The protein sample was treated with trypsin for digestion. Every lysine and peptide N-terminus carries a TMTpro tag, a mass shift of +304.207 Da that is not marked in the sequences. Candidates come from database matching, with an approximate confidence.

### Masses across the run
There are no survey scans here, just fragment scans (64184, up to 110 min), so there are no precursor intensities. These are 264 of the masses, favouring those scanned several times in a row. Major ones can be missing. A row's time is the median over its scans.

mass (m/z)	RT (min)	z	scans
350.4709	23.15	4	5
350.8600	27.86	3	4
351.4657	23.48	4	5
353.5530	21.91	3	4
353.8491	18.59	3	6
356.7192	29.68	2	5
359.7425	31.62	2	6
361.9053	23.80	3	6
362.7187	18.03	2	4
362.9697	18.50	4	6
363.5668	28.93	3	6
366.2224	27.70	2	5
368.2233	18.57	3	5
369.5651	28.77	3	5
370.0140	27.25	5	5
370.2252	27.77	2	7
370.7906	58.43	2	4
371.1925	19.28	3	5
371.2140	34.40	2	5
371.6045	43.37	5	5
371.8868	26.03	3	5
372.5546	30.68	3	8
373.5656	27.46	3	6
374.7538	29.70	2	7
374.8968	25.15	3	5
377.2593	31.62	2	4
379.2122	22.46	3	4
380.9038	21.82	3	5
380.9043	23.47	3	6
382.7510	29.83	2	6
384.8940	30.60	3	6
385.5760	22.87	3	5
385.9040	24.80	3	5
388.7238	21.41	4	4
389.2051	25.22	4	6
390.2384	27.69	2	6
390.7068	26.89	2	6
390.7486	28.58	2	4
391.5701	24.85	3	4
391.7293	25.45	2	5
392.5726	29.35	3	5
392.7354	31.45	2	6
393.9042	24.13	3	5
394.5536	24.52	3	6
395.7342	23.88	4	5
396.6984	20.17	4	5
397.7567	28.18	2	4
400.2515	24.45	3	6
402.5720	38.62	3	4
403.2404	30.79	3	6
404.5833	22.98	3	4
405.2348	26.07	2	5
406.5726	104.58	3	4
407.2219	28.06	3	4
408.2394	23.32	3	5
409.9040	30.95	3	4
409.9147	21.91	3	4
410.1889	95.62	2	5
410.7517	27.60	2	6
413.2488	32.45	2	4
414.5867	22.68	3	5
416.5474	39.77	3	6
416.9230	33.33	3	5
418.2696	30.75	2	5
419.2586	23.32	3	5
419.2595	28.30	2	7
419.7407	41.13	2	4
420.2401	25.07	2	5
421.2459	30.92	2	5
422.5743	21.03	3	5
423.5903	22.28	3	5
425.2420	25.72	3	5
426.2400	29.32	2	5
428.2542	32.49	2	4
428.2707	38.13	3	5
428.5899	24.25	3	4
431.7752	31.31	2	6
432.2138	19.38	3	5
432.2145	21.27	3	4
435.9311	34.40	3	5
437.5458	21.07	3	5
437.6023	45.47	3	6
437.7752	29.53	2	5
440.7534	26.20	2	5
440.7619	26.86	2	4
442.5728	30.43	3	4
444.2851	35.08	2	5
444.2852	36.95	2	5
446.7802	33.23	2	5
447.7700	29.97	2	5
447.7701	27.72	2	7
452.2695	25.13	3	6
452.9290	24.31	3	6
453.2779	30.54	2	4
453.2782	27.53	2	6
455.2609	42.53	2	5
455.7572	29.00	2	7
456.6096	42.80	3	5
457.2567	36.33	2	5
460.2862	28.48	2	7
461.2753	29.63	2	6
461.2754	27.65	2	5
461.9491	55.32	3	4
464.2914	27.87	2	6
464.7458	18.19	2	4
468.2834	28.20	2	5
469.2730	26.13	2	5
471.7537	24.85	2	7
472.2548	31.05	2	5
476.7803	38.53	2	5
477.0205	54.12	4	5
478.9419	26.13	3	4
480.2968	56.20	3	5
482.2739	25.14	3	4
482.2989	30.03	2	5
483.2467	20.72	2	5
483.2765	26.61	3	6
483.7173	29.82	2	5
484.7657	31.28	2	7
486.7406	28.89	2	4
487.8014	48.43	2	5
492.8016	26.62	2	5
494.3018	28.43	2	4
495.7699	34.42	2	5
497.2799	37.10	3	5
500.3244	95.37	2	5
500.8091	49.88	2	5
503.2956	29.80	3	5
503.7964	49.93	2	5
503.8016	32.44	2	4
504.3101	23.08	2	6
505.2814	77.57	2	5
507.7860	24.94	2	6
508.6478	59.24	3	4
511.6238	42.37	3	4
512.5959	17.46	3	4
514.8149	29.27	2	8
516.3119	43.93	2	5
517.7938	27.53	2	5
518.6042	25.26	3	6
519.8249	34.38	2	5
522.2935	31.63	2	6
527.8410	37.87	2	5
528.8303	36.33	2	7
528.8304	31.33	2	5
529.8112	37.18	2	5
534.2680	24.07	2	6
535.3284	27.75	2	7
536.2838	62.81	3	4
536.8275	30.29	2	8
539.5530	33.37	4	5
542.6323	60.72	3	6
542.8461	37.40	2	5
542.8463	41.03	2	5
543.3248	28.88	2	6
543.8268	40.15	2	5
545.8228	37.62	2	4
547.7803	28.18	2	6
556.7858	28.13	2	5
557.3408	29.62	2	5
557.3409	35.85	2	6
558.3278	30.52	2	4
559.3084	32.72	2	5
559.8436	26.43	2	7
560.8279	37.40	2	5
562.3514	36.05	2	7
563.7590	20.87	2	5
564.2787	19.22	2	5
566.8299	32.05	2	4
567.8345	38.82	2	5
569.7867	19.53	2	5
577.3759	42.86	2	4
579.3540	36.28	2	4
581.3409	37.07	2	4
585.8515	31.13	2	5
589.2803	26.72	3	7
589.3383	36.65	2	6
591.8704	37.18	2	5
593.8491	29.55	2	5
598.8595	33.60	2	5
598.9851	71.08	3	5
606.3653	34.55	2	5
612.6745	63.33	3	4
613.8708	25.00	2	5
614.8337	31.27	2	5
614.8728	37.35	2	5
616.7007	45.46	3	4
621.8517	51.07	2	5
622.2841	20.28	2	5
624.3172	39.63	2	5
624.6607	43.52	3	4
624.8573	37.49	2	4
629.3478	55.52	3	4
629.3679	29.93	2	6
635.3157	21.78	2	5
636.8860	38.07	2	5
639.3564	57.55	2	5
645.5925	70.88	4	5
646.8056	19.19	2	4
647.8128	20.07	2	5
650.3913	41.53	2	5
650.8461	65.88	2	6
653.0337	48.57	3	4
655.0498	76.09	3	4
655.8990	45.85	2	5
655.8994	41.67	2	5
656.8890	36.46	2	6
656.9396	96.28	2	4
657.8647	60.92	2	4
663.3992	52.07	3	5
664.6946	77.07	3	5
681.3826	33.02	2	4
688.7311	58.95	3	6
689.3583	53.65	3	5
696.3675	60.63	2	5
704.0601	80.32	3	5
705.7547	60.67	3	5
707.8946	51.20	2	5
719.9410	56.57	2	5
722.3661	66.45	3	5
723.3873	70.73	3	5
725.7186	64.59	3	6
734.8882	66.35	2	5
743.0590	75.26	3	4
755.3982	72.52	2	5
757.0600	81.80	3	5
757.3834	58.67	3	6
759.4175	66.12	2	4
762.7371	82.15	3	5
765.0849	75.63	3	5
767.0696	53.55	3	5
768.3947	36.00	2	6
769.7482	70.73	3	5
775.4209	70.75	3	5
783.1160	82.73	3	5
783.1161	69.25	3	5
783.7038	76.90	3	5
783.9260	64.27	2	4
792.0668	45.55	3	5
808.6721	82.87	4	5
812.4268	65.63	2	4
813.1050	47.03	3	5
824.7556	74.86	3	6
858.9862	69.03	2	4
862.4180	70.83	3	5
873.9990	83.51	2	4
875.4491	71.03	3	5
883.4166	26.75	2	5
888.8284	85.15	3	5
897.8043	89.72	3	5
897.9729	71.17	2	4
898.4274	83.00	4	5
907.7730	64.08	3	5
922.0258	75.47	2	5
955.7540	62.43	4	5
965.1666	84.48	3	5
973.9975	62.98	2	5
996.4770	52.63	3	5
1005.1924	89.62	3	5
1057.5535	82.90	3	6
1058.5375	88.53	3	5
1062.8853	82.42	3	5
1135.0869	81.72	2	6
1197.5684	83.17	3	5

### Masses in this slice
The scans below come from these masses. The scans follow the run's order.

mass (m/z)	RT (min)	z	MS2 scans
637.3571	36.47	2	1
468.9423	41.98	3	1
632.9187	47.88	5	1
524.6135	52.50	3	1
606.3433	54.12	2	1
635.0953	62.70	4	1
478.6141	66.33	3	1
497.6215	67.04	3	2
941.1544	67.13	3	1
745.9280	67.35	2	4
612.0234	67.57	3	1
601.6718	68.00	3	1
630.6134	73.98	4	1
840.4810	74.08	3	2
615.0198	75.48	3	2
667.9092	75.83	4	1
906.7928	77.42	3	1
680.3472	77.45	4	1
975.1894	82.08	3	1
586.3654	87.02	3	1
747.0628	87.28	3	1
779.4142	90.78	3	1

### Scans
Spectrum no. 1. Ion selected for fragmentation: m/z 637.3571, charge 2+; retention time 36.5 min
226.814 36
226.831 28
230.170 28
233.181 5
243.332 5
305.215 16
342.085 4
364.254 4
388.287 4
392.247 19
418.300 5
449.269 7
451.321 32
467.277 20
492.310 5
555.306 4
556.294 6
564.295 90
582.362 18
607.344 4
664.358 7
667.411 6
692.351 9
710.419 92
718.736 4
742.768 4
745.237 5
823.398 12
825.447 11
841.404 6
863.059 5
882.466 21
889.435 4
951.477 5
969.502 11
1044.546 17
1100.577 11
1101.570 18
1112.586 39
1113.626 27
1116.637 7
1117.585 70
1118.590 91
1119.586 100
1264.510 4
Peptide call: SGN(deam)GAMK
Reliability: almost certain
Explained peaks:
710.419 y4
564.295 b3
451.321 y1
882.466 y6
392.247 b1
582.362 y2
305.215 tag ion
823.398 b6
825.447 y5
692.351 b5
449.269 b2
664.358 a5
364.254 a1

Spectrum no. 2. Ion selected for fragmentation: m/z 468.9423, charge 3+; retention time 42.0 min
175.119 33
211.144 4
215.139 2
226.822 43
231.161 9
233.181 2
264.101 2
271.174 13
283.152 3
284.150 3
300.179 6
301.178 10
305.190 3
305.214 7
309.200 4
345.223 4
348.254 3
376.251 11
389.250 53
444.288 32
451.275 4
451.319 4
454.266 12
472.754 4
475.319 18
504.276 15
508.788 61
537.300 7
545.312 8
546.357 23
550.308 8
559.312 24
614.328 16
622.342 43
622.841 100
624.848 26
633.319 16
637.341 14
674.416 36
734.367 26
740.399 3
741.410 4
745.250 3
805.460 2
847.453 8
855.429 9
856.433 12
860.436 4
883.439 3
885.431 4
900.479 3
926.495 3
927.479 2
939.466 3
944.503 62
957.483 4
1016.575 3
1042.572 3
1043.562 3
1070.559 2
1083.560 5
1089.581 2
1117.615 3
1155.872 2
Peptide call: RPLTEDTLR
Reliability: almost certain
Explained peaks:
944.503 y8
508.788 b6++
389.250 y3
175.119 y1
734.367 y6
559.312 b7++
633.319 y5
504.276 y4
271.174 y2-NH3
231.161 b1++
847.453 y7
550.308 b7-H2O++
305.214 tag ion
472.754 y8++
451.275 b5++
211.144 internal PL
926.495 y8-H2O
1117.615 b7
1016.575 b6
283.152 y7+++
215.139 internal LT
927.479 y8-NH3

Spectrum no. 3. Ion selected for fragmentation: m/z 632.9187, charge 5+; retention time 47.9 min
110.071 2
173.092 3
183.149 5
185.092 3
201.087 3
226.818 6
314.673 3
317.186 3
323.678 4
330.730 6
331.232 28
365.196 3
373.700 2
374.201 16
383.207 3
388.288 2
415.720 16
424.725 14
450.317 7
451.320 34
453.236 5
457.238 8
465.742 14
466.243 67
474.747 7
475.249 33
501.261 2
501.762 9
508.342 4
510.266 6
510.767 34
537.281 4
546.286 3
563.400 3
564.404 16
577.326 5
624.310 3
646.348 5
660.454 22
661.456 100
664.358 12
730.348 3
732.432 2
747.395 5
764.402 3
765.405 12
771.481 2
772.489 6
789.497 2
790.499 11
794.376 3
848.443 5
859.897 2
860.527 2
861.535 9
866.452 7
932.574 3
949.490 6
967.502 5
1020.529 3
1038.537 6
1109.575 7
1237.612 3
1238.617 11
Peptide call: RGDMPANSNPDQMHFAQQVSHGK
Reliability: highly likely
Explained peaks:
451.320 y1
508.342 y2
624.310 b9++
764.402 b4
317.186 b3++
794.376 b12++
730.348 b11++
110.071 H immonium
373.700 b4-H2O++
859.897 b13++
732.432 y4
Looks chimeric with: ANSSTTTAAEPLK, 3+, precursor 633.69. Ions: y2 564.404, b3 577.326, y3 661.456, b4 664.358, b5 765.405, y4 790.499, y5 861.535, b6 866.452, y6 932.574, b7 967.502, b8 1038.537, b9 1109.575, b10 1238.617

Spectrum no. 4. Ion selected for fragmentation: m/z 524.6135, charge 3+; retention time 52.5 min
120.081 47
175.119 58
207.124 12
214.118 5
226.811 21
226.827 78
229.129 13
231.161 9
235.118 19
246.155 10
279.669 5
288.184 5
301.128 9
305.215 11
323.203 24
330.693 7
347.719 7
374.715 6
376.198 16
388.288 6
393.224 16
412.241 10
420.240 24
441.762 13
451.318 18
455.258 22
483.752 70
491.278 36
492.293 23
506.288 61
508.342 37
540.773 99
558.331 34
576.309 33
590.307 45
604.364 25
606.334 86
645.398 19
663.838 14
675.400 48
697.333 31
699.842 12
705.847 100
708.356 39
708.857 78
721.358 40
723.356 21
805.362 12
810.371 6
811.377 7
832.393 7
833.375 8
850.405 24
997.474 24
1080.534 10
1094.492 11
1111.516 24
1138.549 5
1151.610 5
Peptide call: RNFEDNVFAR
Reliability: almost certain
Explained peaks:
540.773 b6++
606.334 y5
483.752 b5++
175.119 y1
120.081 F immonium
590.307 b7++
721.358 y6
558.331 b2-NH3
997.474 y8
1111.516 y9
850.405 y7
492.293 y4
393.224 y3
376.198 y3-NH3
663.838 b8++
229.129 y2-NH3
1094.492 y9-NH3
305.215 tag ion
1080.534 b6
246.155 y2
231.161 b1++
833.375 y7-NH3
832.393 y7-H2O
288.184 b2++
214.118 internal NV
279.669 b2-NH3++

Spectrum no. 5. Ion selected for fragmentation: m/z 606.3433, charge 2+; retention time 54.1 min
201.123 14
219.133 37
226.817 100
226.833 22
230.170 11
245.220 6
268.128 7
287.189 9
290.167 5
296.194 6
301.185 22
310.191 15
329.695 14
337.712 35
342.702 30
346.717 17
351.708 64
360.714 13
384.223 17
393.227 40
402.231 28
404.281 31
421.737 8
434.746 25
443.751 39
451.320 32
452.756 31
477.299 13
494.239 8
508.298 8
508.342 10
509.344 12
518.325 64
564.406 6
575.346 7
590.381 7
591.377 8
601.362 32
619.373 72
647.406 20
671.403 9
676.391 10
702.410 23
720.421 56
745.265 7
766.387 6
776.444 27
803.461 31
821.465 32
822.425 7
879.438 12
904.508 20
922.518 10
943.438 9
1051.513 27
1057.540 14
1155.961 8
Peptide call: VNTTTTASL
Reliability: almost certain
Explained peaks:
619.373 b3
518.325 b2
720.421 b4
219.133 y2
601.362 b3-H2O
821.465 b5
803.461 b5-H2O
404.281 b1
702.410 b4-H2O
904.508 b6-H2O
201.123 y2-H2O
922.518 b6
591.377 a3
290.167 y3

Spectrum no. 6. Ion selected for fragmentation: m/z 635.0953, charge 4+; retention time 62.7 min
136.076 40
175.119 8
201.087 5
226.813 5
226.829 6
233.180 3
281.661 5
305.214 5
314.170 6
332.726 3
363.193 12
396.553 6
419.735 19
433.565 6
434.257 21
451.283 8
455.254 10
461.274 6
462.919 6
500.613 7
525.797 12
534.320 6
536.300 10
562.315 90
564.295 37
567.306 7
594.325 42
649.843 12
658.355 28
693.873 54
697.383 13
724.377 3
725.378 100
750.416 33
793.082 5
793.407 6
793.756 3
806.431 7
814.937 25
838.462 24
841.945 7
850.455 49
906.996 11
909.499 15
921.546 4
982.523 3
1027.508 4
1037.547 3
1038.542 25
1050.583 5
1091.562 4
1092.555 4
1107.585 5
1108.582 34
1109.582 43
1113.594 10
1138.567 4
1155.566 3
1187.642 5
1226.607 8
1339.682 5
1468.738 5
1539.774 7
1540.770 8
Peptide call: EQYLAELAQHEQEGKR
Reliability: almost certain
Explained peaks:
725.378 b3
562.315 b2
693.873 y9++
850.455 y12++
594.325 y7++
136.076 Y immonium
750.416 y10++
658.355 y8++
1038.542 b6
814.937 y11++
838.462 b4
434.257 b1
909.499 b5
697.383 a3
525.797 y6++
649.843 y8-NH3++
906.996 y13++
175.119 y1
806.431 y11-NH3++
500.613 y10+++
567.306 y12+++
841.945 y12-NH3++
396.553 y7+++
462.919 y9+++
461.274 y5++
314.170 internal LAE
534.320 a2
201.087 internal AE
1050.583 y6
305.214 tag ion
1187.642 y7
921.546 y5
332.726 y3++

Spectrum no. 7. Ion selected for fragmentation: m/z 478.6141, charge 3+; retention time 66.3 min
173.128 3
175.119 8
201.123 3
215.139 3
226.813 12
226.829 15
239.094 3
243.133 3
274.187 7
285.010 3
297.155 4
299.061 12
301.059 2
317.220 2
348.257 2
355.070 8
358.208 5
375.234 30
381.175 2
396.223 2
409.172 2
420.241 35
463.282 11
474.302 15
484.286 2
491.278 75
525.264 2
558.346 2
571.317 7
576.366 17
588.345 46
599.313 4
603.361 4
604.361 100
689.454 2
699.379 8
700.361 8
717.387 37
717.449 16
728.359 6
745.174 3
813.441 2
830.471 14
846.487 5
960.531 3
Peptide call: DALLENVTVR
Reliability: almost certain
Explained peaks:
604.361 b3
491.278 b2
588.345 y5
717.387 y6
420.241 b1
375.234 y3
576.366 a3
717.449 b4
474.302 y4
830.471 y7
463.282 a2
700.361 y6-NH3
699.379 y6-H2O
175.119 y1
571.317 y5-NH3
274.187 y2
358.208 y3-NH3
846.487 b5
960.531 b6
173.128 internal VT-CO
215.139 internal LE-CO
201.123 internal VT
243.133 internal LE
689.454 a4
813.441 y7-NH3

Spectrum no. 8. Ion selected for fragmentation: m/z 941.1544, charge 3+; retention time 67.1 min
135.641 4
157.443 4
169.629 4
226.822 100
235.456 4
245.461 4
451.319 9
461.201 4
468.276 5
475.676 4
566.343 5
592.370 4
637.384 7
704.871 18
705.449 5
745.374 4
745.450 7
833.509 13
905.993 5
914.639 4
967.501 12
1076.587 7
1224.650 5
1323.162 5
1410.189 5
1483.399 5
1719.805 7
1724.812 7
Peptide call: TVSIQQDFNATSSAVGGTDADK as its M+1 isotope
Reliability: highly likely
Explained peaks:
833.509 b5
967.501 y7
451.319 y1
1076.587 b7
637.384 y3
1224.650 y10
566.343 y2
705.449 b4
592.370 b3

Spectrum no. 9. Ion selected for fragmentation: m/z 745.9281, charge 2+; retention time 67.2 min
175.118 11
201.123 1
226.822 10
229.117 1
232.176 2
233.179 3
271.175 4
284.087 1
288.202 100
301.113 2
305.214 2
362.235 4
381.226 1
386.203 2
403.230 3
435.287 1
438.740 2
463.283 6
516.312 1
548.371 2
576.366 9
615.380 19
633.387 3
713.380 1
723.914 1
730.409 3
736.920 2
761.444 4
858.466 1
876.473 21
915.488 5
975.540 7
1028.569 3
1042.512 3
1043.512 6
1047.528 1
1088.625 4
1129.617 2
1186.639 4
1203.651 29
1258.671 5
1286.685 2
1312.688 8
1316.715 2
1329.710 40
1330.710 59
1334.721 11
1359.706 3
Peptide call: GTLGQDVIDIR
Reliability: almost certain
Explained peaks:
288.202 y2
1203.651 b9
876.473 b6
615.380 y5
175.118 y1
576.366 b3
975.540 b7
463.283 b2
915.488 y8
271.175 y2-NH3
362.235 b1
761.444 b5
1088.625 b8
1028.569 y9
403.230 y3
633.387 b4
730.409 y6
736.920 prec-H2O++
1129.617 y10
386.203 y3-NH3
548.371 a3
301.113 internal GQD
305.214 tag ion
516.312 y4
858.466 y7
201.123 internal ID-CO
713.380 y6-NH3
435.287 a2
229.117 internal ID

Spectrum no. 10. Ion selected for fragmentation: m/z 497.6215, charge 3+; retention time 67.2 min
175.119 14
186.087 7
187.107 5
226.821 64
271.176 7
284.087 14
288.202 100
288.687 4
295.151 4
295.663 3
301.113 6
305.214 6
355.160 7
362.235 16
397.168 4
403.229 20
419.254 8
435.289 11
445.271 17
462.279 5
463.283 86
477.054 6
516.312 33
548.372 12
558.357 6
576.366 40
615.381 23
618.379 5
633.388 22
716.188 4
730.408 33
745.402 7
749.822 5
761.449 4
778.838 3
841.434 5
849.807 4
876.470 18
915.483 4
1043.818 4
Same neutral mass as scan 9, in a different charge state and at about the same time. Shared peaks include scan 9's b6, y1, y2, y3, y4, y5, y6 and y8.
Peptide call: GTLGQDVIDIR
Reliability: almost certain
Explained peaks:
288.202 y2
463.283 b2
576.366 b3
516.312 y4
730.408 y6
615.381 y5
633.388 b4
403.229 y3
876.470 b6
445.271 b2-H2O
362.235 b1
175.119 y1
548.372 a3
435.289 a2
186.087 internal GQ
271.176 y2-NH3
558.357 b3-H2O
305.214 tag ion
301.113 internal GQD
841.434 y7-NH3
761.449 b5
915.483 y8

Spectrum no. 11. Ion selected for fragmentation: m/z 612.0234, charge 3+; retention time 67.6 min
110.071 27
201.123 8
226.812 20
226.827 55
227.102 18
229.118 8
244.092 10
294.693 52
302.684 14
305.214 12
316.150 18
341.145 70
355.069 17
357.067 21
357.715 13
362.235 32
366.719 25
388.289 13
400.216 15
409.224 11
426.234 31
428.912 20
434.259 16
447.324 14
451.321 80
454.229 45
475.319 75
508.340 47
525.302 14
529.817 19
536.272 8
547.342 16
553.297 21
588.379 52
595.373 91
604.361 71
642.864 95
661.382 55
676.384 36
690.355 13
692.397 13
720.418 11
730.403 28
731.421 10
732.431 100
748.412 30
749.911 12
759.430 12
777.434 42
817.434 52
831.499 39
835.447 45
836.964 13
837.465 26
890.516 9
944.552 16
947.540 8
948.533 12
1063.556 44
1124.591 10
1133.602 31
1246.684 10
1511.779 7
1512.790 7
Peptide call: ELETLGADLHK
Reliability: almost certain
Explained peaks:
451.321 y1
294.693 y2++
588.379 y2
777.434 b4
676.384 b3
1133.602 b8
110.071 H immonium
434.259 b1
547.342 b2
944.552 y6
692.397 y10-NH3++
305.214 tag ion
244.092 internal GAD
1246.684 b9
890.516 b5
947.540 b6
Looks chimeric with: GIEGSSLDVPENIVHSGK, 4+, precursor 612.34. Ions: b2 475.319, y2 508.340, y3 595.373, b3 604.361, b4 661.382, y4 732.431, b5 748.412, y5 831.499, b6 835.447, b7 948.533, b8 1063.556

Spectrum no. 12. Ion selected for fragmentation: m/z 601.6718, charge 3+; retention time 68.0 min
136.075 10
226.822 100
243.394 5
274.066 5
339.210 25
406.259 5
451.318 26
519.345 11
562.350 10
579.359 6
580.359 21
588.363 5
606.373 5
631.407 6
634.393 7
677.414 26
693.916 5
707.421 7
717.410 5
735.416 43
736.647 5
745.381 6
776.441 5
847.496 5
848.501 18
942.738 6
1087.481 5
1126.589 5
Peptide call: TISQ(deam)LYDPEK
Reliability: almost certain
Explained peaks:
735.416 b4
451.318 y1
677.414 y3
339.210 y3++
580.359 y2
848.501 b5
519.345 b2
136.075 Y immonium
562.350 y2-H2O
707.421 a4
1126.589 b7
606.373 b3
717.410 b4-H2O
406.259 b1
588.363 b3-H2O

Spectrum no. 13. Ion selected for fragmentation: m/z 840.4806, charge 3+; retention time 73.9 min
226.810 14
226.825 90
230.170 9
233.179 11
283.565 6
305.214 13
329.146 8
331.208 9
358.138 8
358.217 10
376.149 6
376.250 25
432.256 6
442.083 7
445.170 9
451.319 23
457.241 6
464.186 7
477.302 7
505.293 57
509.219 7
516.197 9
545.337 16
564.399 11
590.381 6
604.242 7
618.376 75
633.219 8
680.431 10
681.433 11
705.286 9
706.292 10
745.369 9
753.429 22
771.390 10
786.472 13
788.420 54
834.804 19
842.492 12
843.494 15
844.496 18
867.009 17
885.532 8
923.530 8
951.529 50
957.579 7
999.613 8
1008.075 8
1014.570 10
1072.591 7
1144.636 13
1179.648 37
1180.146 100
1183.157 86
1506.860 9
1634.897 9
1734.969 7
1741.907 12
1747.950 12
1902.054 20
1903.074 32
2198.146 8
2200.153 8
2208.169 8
Peptide call: AEIPAVEGLKDNELTVGR
Reliability: almost certain
Explained peaks:
618.376 b3
505.293 b2
788.420 y7
951.529 y15++
376.250 b1
753.429 y11++
1902.054 y15
834.804 prec-NH3+++
545.337 y5
305.214 tag ion
786.472 b5
1144.636 b16++
1014.570 b7
771.390 y7-NH3
331.208 y3
1634.897 y12
923.530 b12++
885.532 b6
1008.075 y16++
1072.591 y17++
477.302 a2
432.256 y4
590.381 a3

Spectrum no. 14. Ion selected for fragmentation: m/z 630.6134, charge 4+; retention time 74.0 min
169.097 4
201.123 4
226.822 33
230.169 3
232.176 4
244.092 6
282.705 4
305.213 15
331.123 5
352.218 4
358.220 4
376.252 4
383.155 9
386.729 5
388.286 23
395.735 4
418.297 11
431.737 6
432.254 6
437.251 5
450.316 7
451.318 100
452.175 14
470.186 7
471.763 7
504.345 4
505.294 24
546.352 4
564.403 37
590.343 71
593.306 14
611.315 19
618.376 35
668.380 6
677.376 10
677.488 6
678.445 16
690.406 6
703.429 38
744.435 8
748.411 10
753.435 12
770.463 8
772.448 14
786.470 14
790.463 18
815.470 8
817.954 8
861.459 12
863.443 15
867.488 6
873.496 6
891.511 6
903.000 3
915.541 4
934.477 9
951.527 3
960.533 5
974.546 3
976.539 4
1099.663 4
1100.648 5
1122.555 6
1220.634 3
The same neutral mass as scan 13, in a different charge state and at about the same time. The peaks in common include that scan's b1, b2, b3, b5, y4, y11++ and y15++.
Peptide call: AEIPAVEGLKDNELTVGR
Reliability: almost certain
Explained peaks:
618.376 b3
505.294 b2
305.213 tag ion
786.470 b5
753.435 y11++
744.435 y11-H2O++
817.954 y12++
867.488 y13++
668.380 y9++
432.254 y4
376.252 b1
951.527 y15++
903.000 y14++
Looks chimeric with: IGDISTSNEMSTADAKEDLIK, 5+, precursor 630.95. Ions: y1 451.318, y2 564.403, b3 590.343, y3 677.488, b4 703.429, b5 790.463, b6 891.511

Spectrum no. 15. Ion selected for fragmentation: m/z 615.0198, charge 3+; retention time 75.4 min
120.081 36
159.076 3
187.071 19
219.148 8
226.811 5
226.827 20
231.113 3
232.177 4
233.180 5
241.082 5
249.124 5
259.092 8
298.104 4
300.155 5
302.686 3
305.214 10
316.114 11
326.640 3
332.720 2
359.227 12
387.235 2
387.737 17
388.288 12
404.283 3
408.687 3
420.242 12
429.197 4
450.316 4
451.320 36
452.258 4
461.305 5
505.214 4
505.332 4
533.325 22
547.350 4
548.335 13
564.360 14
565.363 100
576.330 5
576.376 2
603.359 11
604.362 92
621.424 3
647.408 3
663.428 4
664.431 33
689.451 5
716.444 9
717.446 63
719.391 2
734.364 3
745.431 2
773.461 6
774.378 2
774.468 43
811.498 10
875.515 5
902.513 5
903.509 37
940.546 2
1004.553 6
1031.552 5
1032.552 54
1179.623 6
Peptide call: DIALGEEFVNK
Reliability: almost certain
Explained peaks:
565.363 y2
604.362 b3
717.446 b4
1032.552 b7
774.468 b5
903.509 b6
120.081 F immonium
451.320 y1
664.431 y3
533.325 b2
187.071 internal GE
548.335 y2-NH3
420.242 b1
316.114 internal GEE
811.498 y4
305.214 tag ion
259.092 internal EE
1179.623 b8
1004.553 a7
300.155 internal LGE
689.451 a4
241.082 internal EE-H2O
875.515 a6
298.104 internal GEE-H2O
547.350 y2-H2O
429.197 internal LGEE
505.332 a2
159.076 internal GE-CO
647.408 y3-NH3
940.546 y5
332.720 y3++

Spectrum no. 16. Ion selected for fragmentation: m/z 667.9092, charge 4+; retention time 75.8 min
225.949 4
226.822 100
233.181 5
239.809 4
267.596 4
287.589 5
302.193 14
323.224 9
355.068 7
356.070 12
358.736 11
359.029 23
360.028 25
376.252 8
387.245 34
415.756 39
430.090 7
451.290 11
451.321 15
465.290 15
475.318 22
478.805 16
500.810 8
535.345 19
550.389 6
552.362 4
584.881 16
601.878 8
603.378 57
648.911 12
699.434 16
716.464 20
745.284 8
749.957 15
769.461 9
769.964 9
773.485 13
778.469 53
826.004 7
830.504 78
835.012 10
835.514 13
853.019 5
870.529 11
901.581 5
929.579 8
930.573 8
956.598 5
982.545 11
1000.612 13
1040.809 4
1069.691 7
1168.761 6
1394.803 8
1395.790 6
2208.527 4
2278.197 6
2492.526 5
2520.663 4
Peptide call: not identified

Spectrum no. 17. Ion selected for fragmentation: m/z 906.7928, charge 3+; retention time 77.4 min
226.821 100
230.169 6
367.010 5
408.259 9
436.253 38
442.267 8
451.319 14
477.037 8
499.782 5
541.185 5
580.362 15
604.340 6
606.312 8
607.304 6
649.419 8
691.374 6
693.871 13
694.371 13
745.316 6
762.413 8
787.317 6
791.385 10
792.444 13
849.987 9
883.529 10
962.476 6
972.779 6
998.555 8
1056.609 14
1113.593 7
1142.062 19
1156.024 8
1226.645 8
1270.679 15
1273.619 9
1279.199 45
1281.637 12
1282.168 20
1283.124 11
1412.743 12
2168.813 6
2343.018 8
Peptide call: MPASAAEQESWIDDFKER
Reliability: almost certain
Explained peaks:
436.253 b1
1142.062 y17++
1412.743 y8
883.529 y4
408.259 a1
762.413 b5
998.555 y5
442.267 y4++
691.374 b4
604.340 b3
499.782 y5++

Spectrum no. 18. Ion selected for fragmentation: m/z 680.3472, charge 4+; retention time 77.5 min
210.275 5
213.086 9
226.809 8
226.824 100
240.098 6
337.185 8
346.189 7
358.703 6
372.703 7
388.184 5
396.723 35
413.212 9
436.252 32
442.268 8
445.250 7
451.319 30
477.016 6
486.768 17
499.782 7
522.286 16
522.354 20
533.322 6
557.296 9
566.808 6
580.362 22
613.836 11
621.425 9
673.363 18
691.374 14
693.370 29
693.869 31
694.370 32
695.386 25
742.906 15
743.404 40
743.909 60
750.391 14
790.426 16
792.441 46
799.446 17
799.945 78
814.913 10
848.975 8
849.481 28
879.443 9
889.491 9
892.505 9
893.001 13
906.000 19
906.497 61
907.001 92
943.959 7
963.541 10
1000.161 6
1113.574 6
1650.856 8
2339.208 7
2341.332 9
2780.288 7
The same neutral mass as scan 17, at another charge and at about the same time. The peaks in common include scan 17's b1, b4, y4++ and y5++.
Peptide call: MPASAAEQESWIDDFKER
Reliability: highly likely
Explained peaks:
436.252 b1
673.363 b4-H2O
691.374 b4
750.391 y9++
613.836 y7++
814.913 y10++
557.296 y6++
442.268 y4++
499.782 y5++
1113.574 y6

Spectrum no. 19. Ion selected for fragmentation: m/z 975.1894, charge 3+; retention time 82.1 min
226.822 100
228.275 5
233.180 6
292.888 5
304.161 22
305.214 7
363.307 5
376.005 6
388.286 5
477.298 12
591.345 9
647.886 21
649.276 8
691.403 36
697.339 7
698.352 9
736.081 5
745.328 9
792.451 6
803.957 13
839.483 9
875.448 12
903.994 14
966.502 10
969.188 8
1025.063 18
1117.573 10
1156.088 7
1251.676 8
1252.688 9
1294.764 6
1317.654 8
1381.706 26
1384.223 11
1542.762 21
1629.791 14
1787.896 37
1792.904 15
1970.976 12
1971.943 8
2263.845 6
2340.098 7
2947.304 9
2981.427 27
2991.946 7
Peptide call: SEKPMLSPQAELELLETDER
Reliability: almost certain
Explained peaks:
691.403 b7++
304.161 y2
647.886 b6++
1542.762 y13
1025.063 b13++
1629.791 y14
903.994 b11++
803.957 b9++
1970.976 y17
477.298 b3++
875.448 y7
1117.573 y9
591.345 b5++
745.328 y6-NH3
839.483 b10++
649.276 y5
969.188 prec-H2O+++
1317.654 y11
305.214 tag ion
1294.764 b6

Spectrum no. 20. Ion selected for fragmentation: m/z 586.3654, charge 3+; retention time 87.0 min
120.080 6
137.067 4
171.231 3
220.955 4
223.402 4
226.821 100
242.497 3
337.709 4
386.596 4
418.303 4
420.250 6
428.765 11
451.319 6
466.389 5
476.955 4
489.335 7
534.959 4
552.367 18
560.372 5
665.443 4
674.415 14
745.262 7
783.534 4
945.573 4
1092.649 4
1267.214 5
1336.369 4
Peptide call: LAANLSAFITK
Reliability: almost certain
Explained peaks:
552.367 y2
674.415 b4
489.335 b2
451.319 y1
120.080 F immonium
560.372 b3
945.573 b7

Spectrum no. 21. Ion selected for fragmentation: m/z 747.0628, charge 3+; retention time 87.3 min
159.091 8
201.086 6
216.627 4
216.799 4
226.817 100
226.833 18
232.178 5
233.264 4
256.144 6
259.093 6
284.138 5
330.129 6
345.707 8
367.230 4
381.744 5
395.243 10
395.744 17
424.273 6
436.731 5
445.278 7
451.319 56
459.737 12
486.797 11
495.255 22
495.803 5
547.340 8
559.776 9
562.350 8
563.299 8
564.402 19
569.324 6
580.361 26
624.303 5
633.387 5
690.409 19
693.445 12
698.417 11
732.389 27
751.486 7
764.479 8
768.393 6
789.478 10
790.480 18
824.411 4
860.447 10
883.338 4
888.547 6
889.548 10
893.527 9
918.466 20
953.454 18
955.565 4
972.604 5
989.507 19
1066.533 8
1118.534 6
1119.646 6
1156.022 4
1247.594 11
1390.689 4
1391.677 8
Peptide call: YTYWAEEVEALEK
Reliability: almost certain
Explained peaks:
451.319 y1
732.389 b3
580.361 y2
918.466 b4
989.507 b5
693.445 y3
1247.594 b7
893.527 y5
562.350 y2-H2O
159.091 W immonium
764.479 y4
330.129 internal AEE
1118.534 b6
569.324 b2
Looks chimeric with: TVGAGVVTEILE, 2+, precursor 746.43. Ions: b4 633.387, b5 690.409, b6 789.478, b7 888.547

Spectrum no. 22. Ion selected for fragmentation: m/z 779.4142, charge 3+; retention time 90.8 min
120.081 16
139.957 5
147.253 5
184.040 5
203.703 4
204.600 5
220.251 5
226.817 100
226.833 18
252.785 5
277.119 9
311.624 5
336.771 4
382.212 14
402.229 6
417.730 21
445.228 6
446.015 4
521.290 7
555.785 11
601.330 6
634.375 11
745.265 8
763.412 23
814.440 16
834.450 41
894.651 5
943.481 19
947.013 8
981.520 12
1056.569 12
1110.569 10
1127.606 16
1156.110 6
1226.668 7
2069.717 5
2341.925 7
Peptide call: SELEAFEVALENVRPTVE
Reliability: almost certain
Explained peaks:
834.450 b5
763.412 b4
943.481 y8
1127.606 y10
814.440 y7
120.081 F immonium
981.520 b6
1056.569 y9
555.785 y10-NH3++
634.375 b3
1110.569 b7
277.119 internal FE
1226.668 y11
521.290 b2
445.228 y4
601.330 y5

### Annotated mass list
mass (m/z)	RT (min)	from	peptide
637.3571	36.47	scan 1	SGN(deam)GAMK
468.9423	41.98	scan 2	RPLTEDTLR
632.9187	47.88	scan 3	RGDMPANSNPDQMHFAQQVSHGK
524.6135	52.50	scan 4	RNFEDNVFAR
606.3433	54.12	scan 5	VNTTTTASL
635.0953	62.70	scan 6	EQYLAELAQHEQEGKR
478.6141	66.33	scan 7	DALLENVTVR
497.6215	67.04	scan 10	GTLGQDVIDIR
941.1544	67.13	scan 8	TVSIQQDFNATSSAVGGTDADK as its M+1 isotope
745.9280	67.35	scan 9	GTLGQDVIDIR
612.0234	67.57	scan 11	ELETLGADLHK
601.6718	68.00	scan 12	TISQ(deam)LYDPEK
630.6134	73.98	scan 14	AEIPAVEGLKDNELTVGR
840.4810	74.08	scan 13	AEIPAVEGLKDNELTVGR
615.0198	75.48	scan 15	DIALGEEFVNK
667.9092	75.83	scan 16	no label
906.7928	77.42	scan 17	MPASAAEQESWIDDFKER
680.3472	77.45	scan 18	MPASAAEQESWIDDFKER
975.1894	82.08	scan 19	SEKPMLSPQAELELLETDER
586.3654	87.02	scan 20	LAANLSAFITK
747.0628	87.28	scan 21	YTYWAEEVEALEK
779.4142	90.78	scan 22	SELEAFEVALENVRPTVE